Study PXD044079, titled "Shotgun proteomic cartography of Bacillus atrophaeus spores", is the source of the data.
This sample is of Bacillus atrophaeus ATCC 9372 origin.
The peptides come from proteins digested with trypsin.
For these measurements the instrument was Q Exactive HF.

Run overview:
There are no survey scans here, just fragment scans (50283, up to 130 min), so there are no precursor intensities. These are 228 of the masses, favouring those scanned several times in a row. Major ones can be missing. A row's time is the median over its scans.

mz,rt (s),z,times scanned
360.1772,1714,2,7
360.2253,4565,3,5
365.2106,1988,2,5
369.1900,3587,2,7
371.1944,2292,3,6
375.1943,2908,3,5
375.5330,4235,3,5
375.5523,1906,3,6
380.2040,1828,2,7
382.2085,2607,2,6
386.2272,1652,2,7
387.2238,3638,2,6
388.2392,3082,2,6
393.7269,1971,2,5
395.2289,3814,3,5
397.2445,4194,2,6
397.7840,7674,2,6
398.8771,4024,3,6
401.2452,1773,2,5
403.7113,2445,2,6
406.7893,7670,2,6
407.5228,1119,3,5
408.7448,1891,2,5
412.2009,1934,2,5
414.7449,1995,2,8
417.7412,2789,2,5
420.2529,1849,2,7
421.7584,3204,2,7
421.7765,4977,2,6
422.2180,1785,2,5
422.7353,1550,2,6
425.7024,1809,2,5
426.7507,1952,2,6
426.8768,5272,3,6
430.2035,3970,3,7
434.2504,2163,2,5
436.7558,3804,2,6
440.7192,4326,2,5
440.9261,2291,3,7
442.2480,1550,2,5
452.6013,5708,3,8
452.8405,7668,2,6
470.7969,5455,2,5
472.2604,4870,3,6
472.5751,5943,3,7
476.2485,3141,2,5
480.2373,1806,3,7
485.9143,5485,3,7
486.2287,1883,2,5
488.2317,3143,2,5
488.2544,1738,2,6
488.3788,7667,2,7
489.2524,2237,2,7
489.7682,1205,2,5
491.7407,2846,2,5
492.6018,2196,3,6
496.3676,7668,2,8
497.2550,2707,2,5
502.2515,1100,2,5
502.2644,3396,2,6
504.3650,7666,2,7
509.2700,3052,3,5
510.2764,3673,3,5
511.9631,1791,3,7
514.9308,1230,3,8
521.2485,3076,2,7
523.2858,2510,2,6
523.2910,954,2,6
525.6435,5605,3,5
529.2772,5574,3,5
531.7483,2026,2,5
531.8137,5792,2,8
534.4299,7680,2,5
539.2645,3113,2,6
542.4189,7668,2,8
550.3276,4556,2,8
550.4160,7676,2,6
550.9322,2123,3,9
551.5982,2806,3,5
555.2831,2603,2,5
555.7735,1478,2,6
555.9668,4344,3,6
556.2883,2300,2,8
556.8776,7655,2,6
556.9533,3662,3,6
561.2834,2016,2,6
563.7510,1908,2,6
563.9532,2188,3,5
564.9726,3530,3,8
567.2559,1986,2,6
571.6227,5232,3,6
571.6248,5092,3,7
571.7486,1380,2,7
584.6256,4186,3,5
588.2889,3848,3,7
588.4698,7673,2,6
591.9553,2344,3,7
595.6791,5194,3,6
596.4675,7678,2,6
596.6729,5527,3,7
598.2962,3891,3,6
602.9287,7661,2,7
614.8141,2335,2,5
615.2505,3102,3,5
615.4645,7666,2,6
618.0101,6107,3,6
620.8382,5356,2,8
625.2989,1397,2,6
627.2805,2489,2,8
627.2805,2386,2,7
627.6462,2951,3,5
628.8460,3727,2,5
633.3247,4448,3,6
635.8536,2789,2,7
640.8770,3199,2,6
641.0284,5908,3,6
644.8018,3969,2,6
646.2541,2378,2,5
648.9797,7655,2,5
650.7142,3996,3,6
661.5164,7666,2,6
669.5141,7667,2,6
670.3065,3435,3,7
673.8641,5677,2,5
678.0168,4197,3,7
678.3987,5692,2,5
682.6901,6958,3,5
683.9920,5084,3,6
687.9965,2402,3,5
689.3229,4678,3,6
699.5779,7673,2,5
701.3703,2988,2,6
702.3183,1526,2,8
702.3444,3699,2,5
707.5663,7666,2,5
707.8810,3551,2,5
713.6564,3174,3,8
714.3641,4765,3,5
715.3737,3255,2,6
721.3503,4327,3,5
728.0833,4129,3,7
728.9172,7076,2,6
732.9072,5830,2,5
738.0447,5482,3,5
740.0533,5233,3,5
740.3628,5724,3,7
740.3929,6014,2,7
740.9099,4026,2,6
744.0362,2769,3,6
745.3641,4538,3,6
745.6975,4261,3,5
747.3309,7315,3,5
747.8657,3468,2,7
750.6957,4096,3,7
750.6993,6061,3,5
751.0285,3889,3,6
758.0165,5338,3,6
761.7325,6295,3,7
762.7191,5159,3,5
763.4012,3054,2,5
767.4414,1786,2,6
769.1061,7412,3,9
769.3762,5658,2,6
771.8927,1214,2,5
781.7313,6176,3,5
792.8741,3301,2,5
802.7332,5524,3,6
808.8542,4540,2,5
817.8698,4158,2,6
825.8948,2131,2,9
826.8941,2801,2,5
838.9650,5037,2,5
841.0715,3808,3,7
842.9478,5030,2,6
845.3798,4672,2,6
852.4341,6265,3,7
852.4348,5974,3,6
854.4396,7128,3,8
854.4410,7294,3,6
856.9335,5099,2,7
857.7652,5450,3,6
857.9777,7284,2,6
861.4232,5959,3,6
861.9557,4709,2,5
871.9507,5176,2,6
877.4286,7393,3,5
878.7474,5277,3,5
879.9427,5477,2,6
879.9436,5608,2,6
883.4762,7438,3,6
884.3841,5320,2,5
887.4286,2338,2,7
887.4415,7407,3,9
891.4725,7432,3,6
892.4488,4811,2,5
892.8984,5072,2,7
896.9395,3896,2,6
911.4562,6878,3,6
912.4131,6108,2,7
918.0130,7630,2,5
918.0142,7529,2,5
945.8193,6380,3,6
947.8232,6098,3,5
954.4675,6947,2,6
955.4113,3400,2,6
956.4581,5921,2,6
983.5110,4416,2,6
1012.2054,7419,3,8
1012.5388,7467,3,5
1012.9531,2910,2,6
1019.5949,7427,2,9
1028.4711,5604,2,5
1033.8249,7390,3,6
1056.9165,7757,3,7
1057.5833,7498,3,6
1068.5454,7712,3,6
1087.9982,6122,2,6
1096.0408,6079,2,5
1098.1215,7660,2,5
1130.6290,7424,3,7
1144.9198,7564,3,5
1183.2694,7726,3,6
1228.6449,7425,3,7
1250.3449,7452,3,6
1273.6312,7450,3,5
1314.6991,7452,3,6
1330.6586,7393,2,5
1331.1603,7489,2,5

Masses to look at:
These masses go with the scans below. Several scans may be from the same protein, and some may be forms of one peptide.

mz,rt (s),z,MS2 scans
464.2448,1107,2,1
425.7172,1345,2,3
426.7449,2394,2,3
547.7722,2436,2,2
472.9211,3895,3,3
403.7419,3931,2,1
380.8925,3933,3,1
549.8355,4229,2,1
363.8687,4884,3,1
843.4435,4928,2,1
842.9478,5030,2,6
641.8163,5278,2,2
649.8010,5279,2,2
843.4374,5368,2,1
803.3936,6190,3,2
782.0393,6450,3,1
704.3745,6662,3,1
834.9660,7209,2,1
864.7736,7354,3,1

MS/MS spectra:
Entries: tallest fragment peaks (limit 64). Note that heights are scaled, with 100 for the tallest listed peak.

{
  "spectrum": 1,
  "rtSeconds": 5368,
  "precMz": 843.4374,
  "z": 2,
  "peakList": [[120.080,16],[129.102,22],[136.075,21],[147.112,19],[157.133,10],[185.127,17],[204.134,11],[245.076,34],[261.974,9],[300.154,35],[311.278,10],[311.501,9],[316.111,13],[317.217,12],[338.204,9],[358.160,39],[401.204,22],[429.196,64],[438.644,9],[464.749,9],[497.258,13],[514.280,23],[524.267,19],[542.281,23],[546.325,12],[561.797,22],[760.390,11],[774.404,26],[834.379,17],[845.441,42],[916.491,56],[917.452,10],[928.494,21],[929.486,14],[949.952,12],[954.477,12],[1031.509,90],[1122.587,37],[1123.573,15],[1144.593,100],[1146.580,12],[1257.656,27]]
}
Peptide: LAN[Deamidated]EILDAANNTGAAVK (99%)
Protein: Small ribosomal subunit protein uS7 (rpsG, A0ABN3ZGN3)
Labelled peaks: {"y1-H2O": 129.10, "y1": 147.11, "a2": 157.13, "b2": 185.13, "internal-N[Deamidated]E": 245.08, "b3": 300.15, "internal-AN[Deamidated]E": 316.11, "y3": 317.22, "internal-N[Deamidated]EI": 358.16, "a4": 401.20, "b4": 429.20, "b5-H2O": 524.27, "b5": 542.28, "y6": 546.33, "y8": 774.40, "y9": 845.44, "y10": 916.49, "y11": 1031.51, "y12": 1144.59}

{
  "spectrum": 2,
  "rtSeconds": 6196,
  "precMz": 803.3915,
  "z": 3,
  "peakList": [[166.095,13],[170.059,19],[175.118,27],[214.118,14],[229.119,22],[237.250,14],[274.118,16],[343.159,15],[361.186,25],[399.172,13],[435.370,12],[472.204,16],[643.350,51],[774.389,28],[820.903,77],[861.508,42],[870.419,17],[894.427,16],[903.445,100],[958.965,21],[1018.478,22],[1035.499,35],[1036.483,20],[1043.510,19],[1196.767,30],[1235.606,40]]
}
Peptide: VSWTEPTGTDVSLNFMPNEKR (90%)
Protein: PadC (BATR1942_13925, A0ABN3ZHA9)
Labelled peaks: {"y1": 175.12, "internal-SW": 274.12, "internal-PTGTD": 472.20, "y5": 643.35, "y6": 774.39, "y16-H2O++": 894.43, "y16++": 903.45, "y17-H2O++": 958.97, "y18++": 1018.48, "y8": 1035.50, "y10": 1235.61}

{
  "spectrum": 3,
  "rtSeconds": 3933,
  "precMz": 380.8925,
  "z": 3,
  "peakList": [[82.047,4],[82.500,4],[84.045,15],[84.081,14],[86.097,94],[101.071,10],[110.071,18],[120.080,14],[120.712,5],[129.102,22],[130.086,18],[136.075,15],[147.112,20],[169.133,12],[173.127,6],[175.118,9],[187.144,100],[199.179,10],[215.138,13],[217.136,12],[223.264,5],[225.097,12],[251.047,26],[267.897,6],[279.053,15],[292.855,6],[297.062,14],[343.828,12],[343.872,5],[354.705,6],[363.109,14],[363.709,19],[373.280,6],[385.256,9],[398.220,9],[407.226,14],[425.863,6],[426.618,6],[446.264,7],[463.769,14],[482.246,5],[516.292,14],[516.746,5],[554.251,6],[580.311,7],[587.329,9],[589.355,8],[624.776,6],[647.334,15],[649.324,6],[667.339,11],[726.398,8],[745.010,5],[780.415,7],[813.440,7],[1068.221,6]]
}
Peptide: TLLSHTDLLK (99%)
Protein: Nucleoside-diphosphate-sugar epimerase (BATR1942_12880, A0ABN3ZER5)
Labelled peaks: {"K-NH3 immonium": 84.08, "L/I immonium": 86.10, "H immonium": 110.07, "y1-H2O": 129.10, "y1-NH3": 130.09, "y1": 147.11, "y3++": 187.14, "b2": 215.14, "internal-SH": 225.10, "y6-H2O++": 354.71, "y6++": 363.71, "y3": 373.28, "y7-H2O++": 398.22, "y7++": 407.23, "y8++": 463.77, "y5": 589.36, "y7": 813.44}

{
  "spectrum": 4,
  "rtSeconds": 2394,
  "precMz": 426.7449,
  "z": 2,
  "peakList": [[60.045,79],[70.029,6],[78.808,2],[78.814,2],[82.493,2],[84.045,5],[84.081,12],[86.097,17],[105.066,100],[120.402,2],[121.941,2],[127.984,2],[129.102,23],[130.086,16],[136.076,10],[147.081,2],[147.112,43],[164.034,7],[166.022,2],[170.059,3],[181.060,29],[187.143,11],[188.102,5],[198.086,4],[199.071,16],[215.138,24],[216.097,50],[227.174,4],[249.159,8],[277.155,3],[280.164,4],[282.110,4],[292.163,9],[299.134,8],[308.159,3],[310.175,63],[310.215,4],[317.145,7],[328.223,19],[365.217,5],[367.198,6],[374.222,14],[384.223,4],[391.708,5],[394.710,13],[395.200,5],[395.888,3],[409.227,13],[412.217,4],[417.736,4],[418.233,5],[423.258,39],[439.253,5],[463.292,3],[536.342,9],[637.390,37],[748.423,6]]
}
Peptide: SQTILYK (99%)
Protein: Small ribosomal subunit protein uS7 (rpsG, A0ABN3ZGN3)
Labelled peaks: {"a1": 60.05, "Q-NH3 immonium": 84.05, "K-NH3 immonium": 84.08, "L/I immonium": 86.10, "y1-H2O": 129.10, "y1-NH3": 130.09, "Y immonium": 136.08, "y1": 147.11, "internal-TI-CO": 187.14, "a2": 188.10, "b2-H2O": 198.09, "b2-NH3": 199.07, "internal-TI": 215.14, "b2": 216.10, "internal-IL": 227.17, "internal-LY-CO": 249.16, "internal-LY": 277.16, "y2-H2O": 292.16, "b3-H2O": 299.13, "y2": 310.18, "b3": 317.15, "internal-TIL": 328.22, "y6-H2O++": 374.22, "b4-H2O": 412.22, "prec-H2O++": 417.74, "prec-NH3++": 418.23, "y3": 423.26, "y4": 536.34, "y5": 637.39, "y6-NH3": 748.42}

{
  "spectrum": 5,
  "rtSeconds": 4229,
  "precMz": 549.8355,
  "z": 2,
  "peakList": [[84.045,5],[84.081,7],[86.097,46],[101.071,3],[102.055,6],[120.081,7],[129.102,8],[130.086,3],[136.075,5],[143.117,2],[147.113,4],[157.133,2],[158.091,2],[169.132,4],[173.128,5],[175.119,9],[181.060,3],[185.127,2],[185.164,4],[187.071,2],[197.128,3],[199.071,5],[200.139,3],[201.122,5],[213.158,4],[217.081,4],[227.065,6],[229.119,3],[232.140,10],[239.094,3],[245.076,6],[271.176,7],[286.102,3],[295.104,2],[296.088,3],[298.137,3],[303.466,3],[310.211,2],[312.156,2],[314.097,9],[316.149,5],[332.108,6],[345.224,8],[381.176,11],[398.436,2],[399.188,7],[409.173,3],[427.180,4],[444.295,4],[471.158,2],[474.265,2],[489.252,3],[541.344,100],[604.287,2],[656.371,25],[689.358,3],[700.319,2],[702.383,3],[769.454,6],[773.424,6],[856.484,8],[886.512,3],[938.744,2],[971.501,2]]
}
Peptide: VLIAGGSGVIGR (99%)
Protein: Nucleoside-diphosphate-sugar epimerase (BATR1942_12880, A0ABN3ZER5)
Labelled peaks: {"L/I immonium": 86.10, "y1-NH3": 158.09, "y1": 175.12, "a2": 185.16, "b2": 213.16, "y2": 232.14, "y3": 345.22, "y4": 444.30, "y8": 702.38, "y9": 773.42, "y10": 886.51}

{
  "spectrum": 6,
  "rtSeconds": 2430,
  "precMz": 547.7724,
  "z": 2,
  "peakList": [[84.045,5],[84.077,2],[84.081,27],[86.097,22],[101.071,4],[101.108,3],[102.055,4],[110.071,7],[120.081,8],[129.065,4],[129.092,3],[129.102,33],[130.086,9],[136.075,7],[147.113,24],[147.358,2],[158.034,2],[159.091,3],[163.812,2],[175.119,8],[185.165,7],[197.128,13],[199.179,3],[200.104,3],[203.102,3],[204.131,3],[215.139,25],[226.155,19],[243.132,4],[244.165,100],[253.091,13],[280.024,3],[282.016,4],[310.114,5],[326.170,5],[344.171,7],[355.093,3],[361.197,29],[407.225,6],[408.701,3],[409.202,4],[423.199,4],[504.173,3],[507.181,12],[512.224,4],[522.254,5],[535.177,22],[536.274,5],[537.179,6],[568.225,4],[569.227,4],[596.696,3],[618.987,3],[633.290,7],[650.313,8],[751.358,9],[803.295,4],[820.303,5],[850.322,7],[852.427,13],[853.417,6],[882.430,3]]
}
Peptide: EITTQDYPK (99%)
Protein: Nucleoside-diphosphate-sugar epimerase (BATR1942_12880, A0ABN3ZER5)
Labelled peaks: {"E-H2O immonium": 84.05, "K-NH3 immonium": 84.08, "L/I immonium": 86.10, "Q immonium": 101.07, "K immonium": 101.11, "a1": 102.06, "y1-H2O": 129.10, "y1-NH3": 130.09, "Y immonium": 136.08, "y1": 147.11, "internal-TT": 203.10, "a2": 215.14, "y2-H2O": 226.16, "b2": 243.13, "y2": 244.17, "b3-H2O": 326.17, "y3": 407.23, "y4": 522.25, "y5-NH3": 633.29, "y5": 650.31, "y6": 751.36}

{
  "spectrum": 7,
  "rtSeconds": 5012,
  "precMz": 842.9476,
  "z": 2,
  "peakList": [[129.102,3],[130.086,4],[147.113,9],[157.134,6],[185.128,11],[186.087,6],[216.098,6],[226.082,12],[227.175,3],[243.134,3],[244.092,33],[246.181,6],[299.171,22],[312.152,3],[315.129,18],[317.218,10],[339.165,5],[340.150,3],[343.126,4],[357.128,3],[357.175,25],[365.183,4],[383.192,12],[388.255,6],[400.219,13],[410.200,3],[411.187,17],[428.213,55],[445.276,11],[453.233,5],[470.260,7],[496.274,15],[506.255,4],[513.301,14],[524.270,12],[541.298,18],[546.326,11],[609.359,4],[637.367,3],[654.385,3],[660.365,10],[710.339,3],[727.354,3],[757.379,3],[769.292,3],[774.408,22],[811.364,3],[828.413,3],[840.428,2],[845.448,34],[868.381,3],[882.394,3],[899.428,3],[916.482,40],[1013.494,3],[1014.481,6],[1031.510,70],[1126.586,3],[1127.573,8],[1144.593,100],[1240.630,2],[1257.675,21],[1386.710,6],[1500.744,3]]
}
Against scan 1, this peptide measures about 0.98 Da lighter. The peaks in common include scan 1's y1, y3, y6, y8, y9, y10, y11 and y12. Shifted by that mass: that scan's b3 to 299.17, b4 to 428.21, b5 to 541.30.
Peptide: LANEILDAANNTGAAVK (99%)
Protein: Small ribosomal subunit protein uS7 (rpsG, A0ABN3ZGN3)
Labelled peaks: {"y1-H2O": 129.10, "y1-NH3": 130.09, "y1": 147.11, "a2": 157.13, "b2": 185.13, "internal-AN": 186.09, "internal-NT": 216.10, "internal-NE-H2O": 226.08, "internal-IL": 227.18, "internal-EI": 243.13, "internal-NE": 244.09, "y2": 246.18, "b3": 299.17, "internal-ANE": 315.13, "y3": 317.22, "internal-NEI-H2O": 339.17, "internal-NEI": 357.18, "y4": 388.26, "a4": 400.22, "b4-H2O": 410.20, "b4-NH3": 411.19, "b4": 428.21, "y5": 445.28, "internal-NEIL": 470.26, "a5": 513.30, "b5-NH3": 524.27, "b5": 541.30, "y6": 546.33, "b6": 654.39, "y7": 660.37, "y8-NH3": 757.38, "y8": 774.41, "y9-NH3": 828.41, "y9": 845.45, "y10": 916.48, "y11-H2O": 1013.49, "y11-NH3": 1014.48, "y11": 1031.51, "y12-H2O": 1126.59, "y12-NH3": 1127.57, "y12": 1144.59, "y13": 1257.68, "y14": 1386.71}

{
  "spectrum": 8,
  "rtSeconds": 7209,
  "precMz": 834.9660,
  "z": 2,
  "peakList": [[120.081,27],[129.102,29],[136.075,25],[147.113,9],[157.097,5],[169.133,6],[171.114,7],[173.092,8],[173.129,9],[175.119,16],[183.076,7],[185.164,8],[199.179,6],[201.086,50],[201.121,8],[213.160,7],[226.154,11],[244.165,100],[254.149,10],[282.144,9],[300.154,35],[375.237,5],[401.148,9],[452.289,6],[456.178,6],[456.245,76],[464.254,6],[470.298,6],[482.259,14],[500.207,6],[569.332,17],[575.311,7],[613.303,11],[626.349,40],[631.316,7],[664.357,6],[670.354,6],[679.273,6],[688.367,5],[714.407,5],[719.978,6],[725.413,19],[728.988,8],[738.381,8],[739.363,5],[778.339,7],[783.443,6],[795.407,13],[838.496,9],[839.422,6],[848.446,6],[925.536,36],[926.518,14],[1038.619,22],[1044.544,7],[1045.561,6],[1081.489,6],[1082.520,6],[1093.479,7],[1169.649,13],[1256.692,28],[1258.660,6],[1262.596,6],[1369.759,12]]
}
Peptide: EAVLSMLSLVGIPDPK (99%)
Protein: Dipeptide ABC transporter ATP-binding protein (BATR1942_04160, A0ABM5LVV0)
Labelled peaks: {"y1-H2O": 129.10, "y1": 147.11, "internal-VG": 157.10, "internal-AV": 171.11, "a2": 173.09, "internal-LS-CO": 173.13, "b2-H2O": 183.08, "internal-VL-CO": 185.16, "b2": 201.09, "internal-LS": 201.12, "internal-VL": 213.16, "y2-H2O": 226.15, "y2": 244.17, "b3-H2O": 282.14, "b3": 300.15, "y4": 456.25, "b5-H2O": 482.26, "y5": 569.33, "b6-H2O": 613.30, "y6": 626.35, "b6": 631.32, "y7": 725.41, "y8": 838.50, "y9": 925.54, "b9-H2O": 926.52, "y10": 1038.62, "y11": 1169.65, "y12": 1256.69, "y13": 1369.76}

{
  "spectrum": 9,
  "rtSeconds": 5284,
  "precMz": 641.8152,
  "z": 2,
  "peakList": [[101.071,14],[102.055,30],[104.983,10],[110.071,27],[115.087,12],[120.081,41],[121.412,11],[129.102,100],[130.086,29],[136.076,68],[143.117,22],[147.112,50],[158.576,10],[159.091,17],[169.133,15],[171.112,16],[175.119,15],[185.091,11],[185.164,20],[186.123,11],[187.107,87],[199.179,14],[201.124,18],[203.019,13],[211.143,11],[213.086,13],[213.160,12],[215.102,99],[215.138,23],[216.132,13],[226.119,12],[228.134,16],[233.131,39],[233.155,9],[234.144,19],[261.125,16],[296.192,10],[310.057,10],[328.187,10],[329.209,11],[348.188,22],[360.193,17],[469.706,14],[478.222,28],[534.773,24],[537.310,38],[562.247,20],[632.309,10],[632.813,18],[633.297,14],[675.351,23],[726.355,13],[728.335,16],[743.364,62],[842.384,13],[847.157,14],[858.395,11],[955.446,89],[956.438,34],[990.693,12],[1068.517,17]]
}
Peptide: DVLPDPIYNSK with a sodium ion in place of a proton (+21.982 Da) (unlocalised) (90%)
Protein: Small ribosomal subunit protein uS7 (rpsG, A0ABN3ZGN3)
Labelled peaks: {"y1-H2O": 129.10, "y1-NH3": 130.09, "Y immonium": 136.08, "y1": 147.11, "internal-VL-CO": 185.16, "a2": 187.11, "internal-LP": 211.14, "internal-VL": 213.16, "b2": 215.10, "y2-H2O": 216.13, "y2": 234.14, "b3": 328.19, "y3": 348.19, "y8++": 478.22, "y9++": 534.77, "b5": 562.25, "prec-H2O++": 632.81, "prec-NH3++": 633.30, "y7": 858.40, "y8": 955.45}

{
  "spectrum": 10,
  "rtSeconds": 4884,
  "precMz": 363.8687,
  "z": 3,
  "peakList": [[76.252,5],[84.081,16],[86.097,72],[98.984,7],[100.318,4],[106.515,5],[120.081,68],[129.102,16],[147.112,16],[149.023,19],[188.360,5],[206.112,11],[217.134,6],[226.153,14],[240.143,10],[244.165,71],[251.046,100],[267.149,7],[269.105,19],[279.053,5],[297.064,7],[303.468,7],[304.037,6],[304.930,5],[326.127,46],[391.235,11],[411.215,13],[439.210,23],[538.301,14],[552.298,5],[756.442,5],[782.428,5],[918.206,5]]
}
Peptide: MHGIIFFPK (99%)
Protein: PadC (BATR1942_13925, A0ABN3ZHA9)
Labelled peaks: {"K-NH3 immonium": 84.08, "L/I immonium": 86.10, "F immonium": 120.08, "y1-H2O": 129.10, "y1": 147.11, "y2-H2O": 226.15, "y2": 244.17, "b2": 269.11, "b3": 326.13, "y3": 391.24, "a4": 411.22, "b4": 439.21, "y4": 538.30, "b5": 552.30}

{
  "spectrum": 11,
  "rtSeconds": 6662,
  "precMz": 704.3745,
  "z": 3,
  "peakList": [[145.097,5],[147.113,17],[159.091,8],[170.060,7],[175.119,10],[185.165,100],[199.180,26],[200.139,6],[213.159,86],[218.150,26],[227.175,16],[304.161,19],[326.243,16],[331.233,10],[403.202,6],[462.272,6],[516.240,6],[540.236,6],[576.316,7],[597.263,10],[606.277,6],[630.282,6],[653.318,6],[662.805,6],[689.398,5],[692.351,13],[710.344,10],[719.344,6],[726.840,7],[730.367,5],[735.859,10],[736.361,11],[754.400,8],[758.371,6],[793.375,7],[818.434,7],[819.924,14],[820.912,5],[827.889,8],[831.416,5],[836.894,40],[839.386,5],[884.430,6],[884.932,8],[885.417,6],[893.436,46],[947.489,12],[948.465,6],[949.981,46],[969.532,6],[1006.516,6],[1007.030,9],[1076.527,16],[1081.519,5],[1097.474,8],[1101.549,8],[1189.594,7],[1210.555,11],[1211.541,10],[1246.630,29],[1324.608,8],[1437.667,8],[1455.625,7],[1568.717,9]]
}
Peptide: VLIISDSHGLEEELNMIAK (99%)
Protein: Phosphoesterase (BATR1942_11940, A0ABM5LZI2)
Labelled peaks: {"y1": 147.11, "a2": 185.17, "internal-LI-CO": 199.18, "y2-H2O": 200.14, "b2": 213.16, "y2": 218.15, "internal-LI": 227.18, "b3": 326.24, "y3": 331.23, "y4": 462.27, "y5": 576.32, "y6": 689.40, "y12++": 692.35, "y13++": 735.86, "y13++ M+1": 736.36, "y14++": 793.38, "y7": 818.43, "y15-H2O++": 827.89, "y15++": 836.89, "y16-H2O++": 884.43, "y16-NH3++": 884.93, "y16++": 893.44, "y8": 947.49, "y17++": 949.98, "y18++": 1006.52, "y9": 1076.53, "y10": 1189.59, "y11": 1246.63, "y14-NH3": 1568.72}

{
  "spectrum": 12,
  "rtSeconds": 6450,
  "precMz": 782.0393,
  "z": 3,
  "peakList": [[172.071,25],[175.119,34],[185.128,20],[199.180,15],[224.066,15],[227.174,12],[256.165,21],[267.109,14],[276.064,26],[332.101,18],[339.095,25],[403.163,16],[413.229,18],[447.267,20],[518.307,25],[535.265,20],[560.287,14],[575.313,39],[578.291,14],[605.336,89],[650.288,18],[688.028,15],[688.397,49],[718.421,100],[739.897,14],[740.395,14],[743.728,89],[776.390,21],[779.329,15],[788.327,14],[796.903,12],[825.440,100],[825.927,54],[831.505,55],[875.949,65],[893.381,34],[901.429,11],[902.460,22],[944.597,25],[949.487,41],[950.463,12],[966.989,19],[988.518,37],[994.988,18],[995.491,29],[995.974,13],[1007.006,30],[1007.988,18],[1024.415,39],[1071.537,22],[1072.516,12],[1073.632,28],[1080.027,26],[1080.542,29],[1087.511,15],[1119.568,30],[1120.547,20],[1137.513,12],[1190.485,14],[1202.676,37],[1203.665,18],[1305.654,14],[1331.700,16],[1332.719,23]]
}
Peptide: GNC[Carbamidomethyl]DFTGNFEEELILSAGSKR (90%)
Protein: Phosphoesterase (BATR1942_11940, A0ABM5LZI2)
Labelled peaks: {"b2": 172.07, "y1": 175.12, "internal-LI-CO": 199.18, "internal-LI": 227.17, "internal-C[Carbamidomethyl]D": 276.06, "b3": 332.10, "y4": 447.27, "y5": 518.31, "y6": 605.34, "y7": 718.42, "y13++": 739.90, "y13++ M+1": 740.40, "y15++": 825.44, "y8": 831.51, "y16++": 875.95, "y9": 944.60, "y17++": 949.49, "y18++": 1007.01, "y10": 1073.63, "y11": 1202.68, "y12": 1331.70}
Likely interfering peptide: DPAKEKELQSVMYHLAESLR/3 at m/z 782.07, with y5 575.31, y6 688.40, y8 988.52, y9 1119.57, y11 1305.65

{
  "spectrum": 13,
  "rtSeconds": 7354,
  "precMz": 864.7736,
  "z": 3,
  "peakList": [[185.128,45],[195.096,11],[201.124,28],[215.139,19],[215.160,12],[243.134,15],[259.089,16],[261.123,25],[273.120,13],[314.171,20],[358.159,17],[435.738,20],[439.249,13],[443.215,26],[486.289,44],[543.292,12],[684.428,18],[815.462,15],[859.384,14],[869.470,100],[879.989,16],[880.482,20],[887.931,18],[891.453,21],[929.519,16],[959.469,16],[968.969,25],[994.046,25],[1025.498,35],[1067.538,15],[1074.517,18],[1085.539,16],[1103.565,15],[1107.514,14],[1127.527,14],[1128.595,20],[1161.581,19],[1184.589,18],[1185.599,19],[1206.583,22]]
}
Peptide: TGNDAM[Oxidation]EVFEQALKNIMPVLEVK (90%)
Protein: Small ribosomal subunit protein uS7 (rpsG, A0ABN3ZGN3)
Labelled peaks: {"b3": 273.12, "y6": 684.43, "y7": 815.46, "y15++": 879.99, "y16++": 929.52, "y17++": 994.05}

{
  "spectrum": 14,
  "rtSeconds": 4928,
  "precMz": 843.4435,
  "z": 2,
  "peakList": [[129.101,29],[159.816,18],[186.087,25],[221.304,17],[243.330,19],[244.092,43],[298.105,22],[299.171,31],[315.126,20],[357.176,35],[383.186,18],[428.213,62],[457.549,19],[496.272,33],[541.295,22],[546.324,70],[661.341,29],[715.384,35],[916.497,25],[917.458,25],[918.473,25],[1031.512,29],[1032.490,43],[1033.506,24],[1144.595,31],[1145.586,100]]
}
Compared with scan 7, this peptide measures about 0.99 Da heavier. The peaks in common include that scan's b3, b4, b5 and y6. Shifted by that mass: scan 7's y7 to 661.34, y10 to 917.46, y11 to 1032.49, y12 to 1145.59.
Peptide: LANEILDAANN[Deamidated]TGAAVK (85%)
Protein: Small ribosomal subunit protein uS7 (rpsG, A0ABN3ZGN3)
Labelled peaks: {"y1-H2O": 129.10, "internal-AN": 186.09, "internal-NE": 244.09, "b3": 299.17, "internal-ANE": 315.13, "internal-NEI": 357.18, "b4": 428.21, "b5": 541.30, "y6": 546.32, "y7": 661.34, "y10": 917.46, "y11": 1032.49, "y12": 1145.59}

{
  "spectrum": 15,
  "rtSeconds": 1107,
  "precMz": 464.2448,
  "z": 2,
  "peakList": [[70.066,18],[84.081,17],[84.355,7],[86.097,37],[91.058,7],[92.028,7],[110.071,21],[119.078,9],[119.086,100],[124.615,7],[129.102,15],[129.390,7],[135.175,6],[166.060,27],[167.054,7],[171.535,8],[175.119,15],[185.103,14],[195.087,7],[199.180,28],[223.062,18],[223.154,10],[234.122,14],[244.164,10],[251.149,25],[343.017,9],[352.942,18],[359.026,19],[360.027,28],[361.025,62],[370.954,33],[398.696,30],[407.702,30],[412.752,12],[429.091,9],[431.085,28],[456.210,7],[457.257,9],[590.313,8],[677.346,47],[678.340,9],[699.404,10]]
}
Peptide: IHSGMVAGR (99%)
Protein: PadC (BATR1942_13925, A0ABN3ZHA9)
Labelled peaks: {"L/I immonium": 86.10, "H immonium": 110.07, "y1": 175.12, "a2": 223.15, "b2": 251.15, "y8-H2O++": 398.70, "y8++": 407.70, "y6": 590.31, "y7": 677.35, "b7-H2O": 678.34}

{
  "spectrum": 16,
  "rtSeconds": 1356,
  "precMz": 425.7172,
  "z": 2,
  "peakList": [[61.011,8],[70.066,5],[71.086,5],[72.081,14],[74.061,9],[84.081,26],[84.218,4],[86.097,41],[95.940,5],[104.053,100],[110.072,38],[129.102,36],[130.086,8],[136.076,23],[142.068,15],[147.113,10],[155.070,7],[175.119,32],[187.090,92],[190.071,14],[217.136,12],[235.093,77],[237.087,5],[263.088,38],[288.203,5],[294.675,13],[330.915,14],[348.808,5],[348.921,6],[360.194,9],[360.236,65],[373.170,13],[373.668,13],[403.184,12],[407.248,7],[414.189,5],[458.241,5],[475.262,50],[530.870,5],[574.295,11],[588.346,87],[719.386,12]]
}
Peptide: MMIDGKR (99%)
Protein: Small ribosomal subunit protein uS7 (rpsG, A0ABN3ZGN3)
Labelled peaks: {"K-NH3 immonium": 84.08, "L/I immonium": 86.10, "M immonium": 104.05, "y1": 175.12, "a2": 235.09, "b2": 263.09, "y5++": 294.68, "y6++": 360.19, "y3": 360.24, "y4-NH3": 458.24, "y4": 475.26, "y5": 588.35, "y6": 719.39}

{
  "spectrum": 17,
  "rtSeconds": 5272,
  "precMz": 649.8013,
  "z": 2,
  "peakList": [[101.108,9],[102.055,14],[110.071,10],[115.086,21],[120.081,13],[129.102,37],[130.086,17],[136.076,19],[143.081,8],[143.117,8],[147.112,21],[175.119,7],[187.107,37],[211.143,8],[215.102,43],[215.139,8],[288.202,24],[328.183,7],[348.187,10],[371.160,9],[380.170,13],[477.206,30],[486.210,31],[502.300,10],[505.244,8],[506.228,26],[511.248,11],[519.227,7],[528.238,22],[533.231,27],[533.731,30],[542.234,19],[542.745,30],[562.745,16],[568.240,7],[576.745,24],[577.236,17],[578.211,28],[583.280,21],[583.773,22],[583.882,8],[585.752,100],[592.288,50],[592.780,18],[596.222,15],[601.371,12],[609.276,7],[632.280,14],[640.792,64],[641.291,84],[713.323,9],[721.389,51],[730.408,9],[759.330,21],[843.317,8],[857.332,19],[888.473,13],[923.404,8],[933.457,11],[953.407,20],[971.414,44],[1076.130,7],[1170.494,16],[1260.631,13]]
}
Against scan 9, this peptide measures about 15.97 Da heavier. Recurring here: that scan's b2, b3, y1 and y3. Moved by the same mass, divided by the ion's charge: that scan's b5 to 578.21, y8 to 971.41, y8++ to 486.21, y9++ to 542.75.
Peptide: DVLPDPIYNSK, carrying a calcium ion in place of two protons (+37.947 Da) at an undetermined site (90%)
Protein: Small ribosomal subunit protein uS7 (rpsG, A0ABN3ZGN3)
Labelled peaks: {"K immonium": 101.11, "y1-H2O": 129.10, "y1-NH3": 130.09, "Y immonium": 136.08, "y1": 147.11, "a2": 187.11, "internal-LP": 211.14, "b2": 215.10, "b3": 328.18, "y3": 348.19, "y8-H2O++": 477.21, "y8++": 486.21, "y4": 511.25, "y9++": 542.75, "b5": 578.21, "y10-H2O++": 583.28, "y10-NH3++": 583.77, "y10++": 592.29, "prec-H2O++": 640.79, "prec-NH3++": 641.29, "y6": 721.39, "y7-NH3": 857.33, "y8-H2O": 953.41, "y8": 971.41}

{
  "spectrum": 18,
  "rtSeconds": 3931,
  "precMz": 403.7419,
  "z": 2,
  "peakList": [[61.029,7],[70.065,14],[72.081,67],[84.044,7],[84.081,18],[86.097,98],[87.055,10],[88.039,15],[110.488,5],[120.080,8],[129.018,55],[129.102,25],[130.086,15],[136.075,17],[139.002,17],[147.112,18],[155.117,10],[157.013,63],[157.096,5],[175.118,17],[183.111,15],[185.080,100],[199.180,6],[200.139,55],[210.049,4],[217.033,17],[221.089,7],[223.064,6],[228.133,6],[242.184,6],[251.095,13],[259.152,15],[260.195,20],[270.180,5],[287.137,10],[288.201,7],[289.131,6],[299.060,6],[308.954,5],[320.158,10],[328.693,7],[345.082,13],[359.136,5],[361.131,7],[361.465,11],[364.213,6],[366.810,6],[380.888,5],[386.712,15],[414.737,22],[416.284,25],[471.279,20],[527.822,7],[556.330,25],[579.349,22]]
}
Peptide: NLYGVLK (90%)
Protein: Nucleoside-diphosphate-sugar epimerase (BATR1942_12880, A0ABN3ZER5)
Labelled peaks: {"V immonium": 72.08, "K-NH3 immonium": 84.08, "L/I immonium": 86.10, "a1": 87.06, "y1-H2O": 129.10, "y1-NH3": 130.09, "Y immonium": 136.08, "y1": 147.11, "a2": 200.14, "b2": 228.13, "y2-H2O": 242.18, "y2": 260.20, "internal-GVL": 270.18, "internal-YGV": 320.16, "y4": 416.28, "y5": 579.35}

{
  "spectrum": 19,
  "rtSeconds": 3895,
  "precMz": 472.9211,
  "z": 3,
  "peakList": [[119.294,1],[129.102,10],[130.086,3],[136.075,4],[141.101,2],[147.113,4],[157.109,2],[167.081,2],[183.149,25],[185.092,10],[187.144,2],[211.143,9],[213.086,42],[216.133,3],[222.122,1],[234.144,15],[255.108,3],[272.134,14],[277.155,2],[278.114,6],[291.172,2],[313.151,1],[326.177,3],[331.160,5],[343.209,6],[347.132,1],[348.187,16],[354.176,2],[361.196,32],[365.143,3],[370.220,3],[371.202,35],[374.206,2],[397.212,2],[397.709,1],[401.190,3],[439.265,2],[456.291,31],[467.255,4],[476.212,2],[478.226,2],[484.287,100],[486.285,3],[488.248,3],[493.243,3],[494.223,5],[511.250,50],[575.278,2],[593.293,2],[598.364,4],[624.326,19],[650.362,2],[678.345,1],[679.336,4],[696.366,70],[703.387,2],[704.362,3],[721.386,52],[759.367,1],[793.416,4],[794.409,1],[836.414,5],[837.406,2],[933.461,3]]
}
Against scan 17, the neutral mass is about 118.15 Da heavier. Recurring here: that scan's y1, y3, y4 and y6. Moved by the same mass: that scan's b5 to 696.37 (b6 here).
Peptide: RDVLPDPIYNSK (99%)
Protein: Small ribosomal subunit protein uS7 (rpsG, A0ABN3ZGN3)
Labelled peaks: {"y1-H2O": 129.10, "y1-NH3": 130.09, "Y immonium": 136.08, "y1": 147.11, "internal-LP-CO": 183.15, "internal-PD-CO": 185.09, "internal-LP": 211.14, "internal-PD": 213.09, "y2-H2O": 216.13, "y2": 234.14, "b2-NH3": 255.11, "b2": 272.13, "internal-IY": 277.16, "internal-YN": 278.11, "b5++": 291.17, "y3-NH3": 331.16, "a3": 343.21, "internal-YNS-H2O": 347.13, "y3": 348.19, "b3-NH3": 354.18, "y6++": 361.20, "internal-YNS": 365.14, "b3": 371.20, "internal-PIY": 374.21, "b7++": 397.21, "a4": 456.29, "b4-NH3": 467.26, "internal-IYNS": 478.23, "b4": 484.29, "internal-PIYN": 488.25, "y4-H2O": 493.24, "y4-NH3": 494.22, "y4": 511.25, "internal-PIYNS": 575.28, "b6-NH3": 679.34, "b6": 696.37, "y6-NH3": 704.36, "y6": 721.39, "b7": 793.42, "y7": 836.41, "y8": 933.46}

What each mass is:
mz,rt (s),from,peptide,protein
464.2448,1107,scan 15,IHSGMVAGR,PadC (A0ABN3ZHA9)
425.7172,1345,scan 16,MMIDGKR,rpsG
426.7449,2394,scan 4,SQTILYK,rpsG
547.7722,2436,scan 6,EITTQDYPK,Nucleoside-diphosphate-sugar epimerase (A0ABN3ZER5)
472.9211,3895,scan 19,RDVLPDPIYNSK,rpsG
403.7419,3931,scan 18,NLYGVLK,Nucleoside-diphosphate-sugar epimerase (A0ABN3ZER5)
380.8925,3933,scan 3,TLLSHTDLLK,Nucleoside-diphosphate-sugar epimerase (A0ABN3ZER5)
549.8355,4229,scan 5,VLIAGGSGVIGR,Nucleoside-diphosphate-sugar epimerase (A0ABN3ZER5)
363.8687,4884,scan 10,MHGIIFFPK,PadC (A0ABN3ZHA9)
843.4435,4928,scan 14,LANEILDAANN[Deamidated]TGAAVK,rpsG
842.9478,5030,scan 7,LANEILDAANNTGAAVK,rpsG
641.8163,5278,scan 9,"DVLPDPIYNSK plus a sodium ion in place of a proton (+21.982 Da), site not determined",rpsG
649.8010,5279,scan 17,"DVLPDPIYNSK plus a calcium ion in place of two protons (+37.947 Da), site not determined",rpsG
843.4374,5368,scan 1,LAN[Deamidated]EILDAANNTGAAVK,rpsG
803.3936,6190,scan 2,VSWTEPTGTDVSLNFMPNEKR,PadC (A0ABN3ZHA9)
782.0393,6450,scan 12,GNC[Carbamidomethyl]DFTGNFEEELILSAGSKR,Phosphoesterase (A0ABM5LZI2)
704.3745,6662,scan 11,VLIISDSHGLEEELNMIAK,Phosphoesterase (A0ABM5LZI2)
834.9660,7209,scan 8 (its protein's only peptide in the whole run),EAVLSMLSLVGIPDPK,Dipeptide ABC transporter ATP-binding protein (A0ABM5LVV0) (rests on one peptide)
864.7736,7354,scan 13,TGNDAM[Oxidation]EVFEQALKNIMPVLEVK,rpsG

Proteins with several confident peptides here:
- Scans 1, 4, 7, 9, 13, 14, 16, 17 and 19: 6 peptides of Small ribosomal subunit protein uS7 (rpsG, A0ABN3ZGN3). These scans cover residues 10-21, 30-36, 39-45, 54-76 and 120-136 of its 156 residues.
- Scans 2, 10 and 15: 3 peptides of PadC (BATR1942_13925, A0ABN3ZHA9). These scans cover residues 41-49 and 68-97 of its 170 residues.
- Scans 3, 5, 6 and 18: 4 peptides of Nucleoside-diphosphate-sugar epimerase (BATR1942_12880, A0ABN3ZER5). These scans cover residues 4-15, 130-138, 141-147 and 190-199 of its 254 residues.
- Scans 11 and 12: 2 peptides of Phosphoesterase (BATR1942_11940, A0ABM5LZI2). These scans cover residues 3-21 and 53-73 of its 171 residues.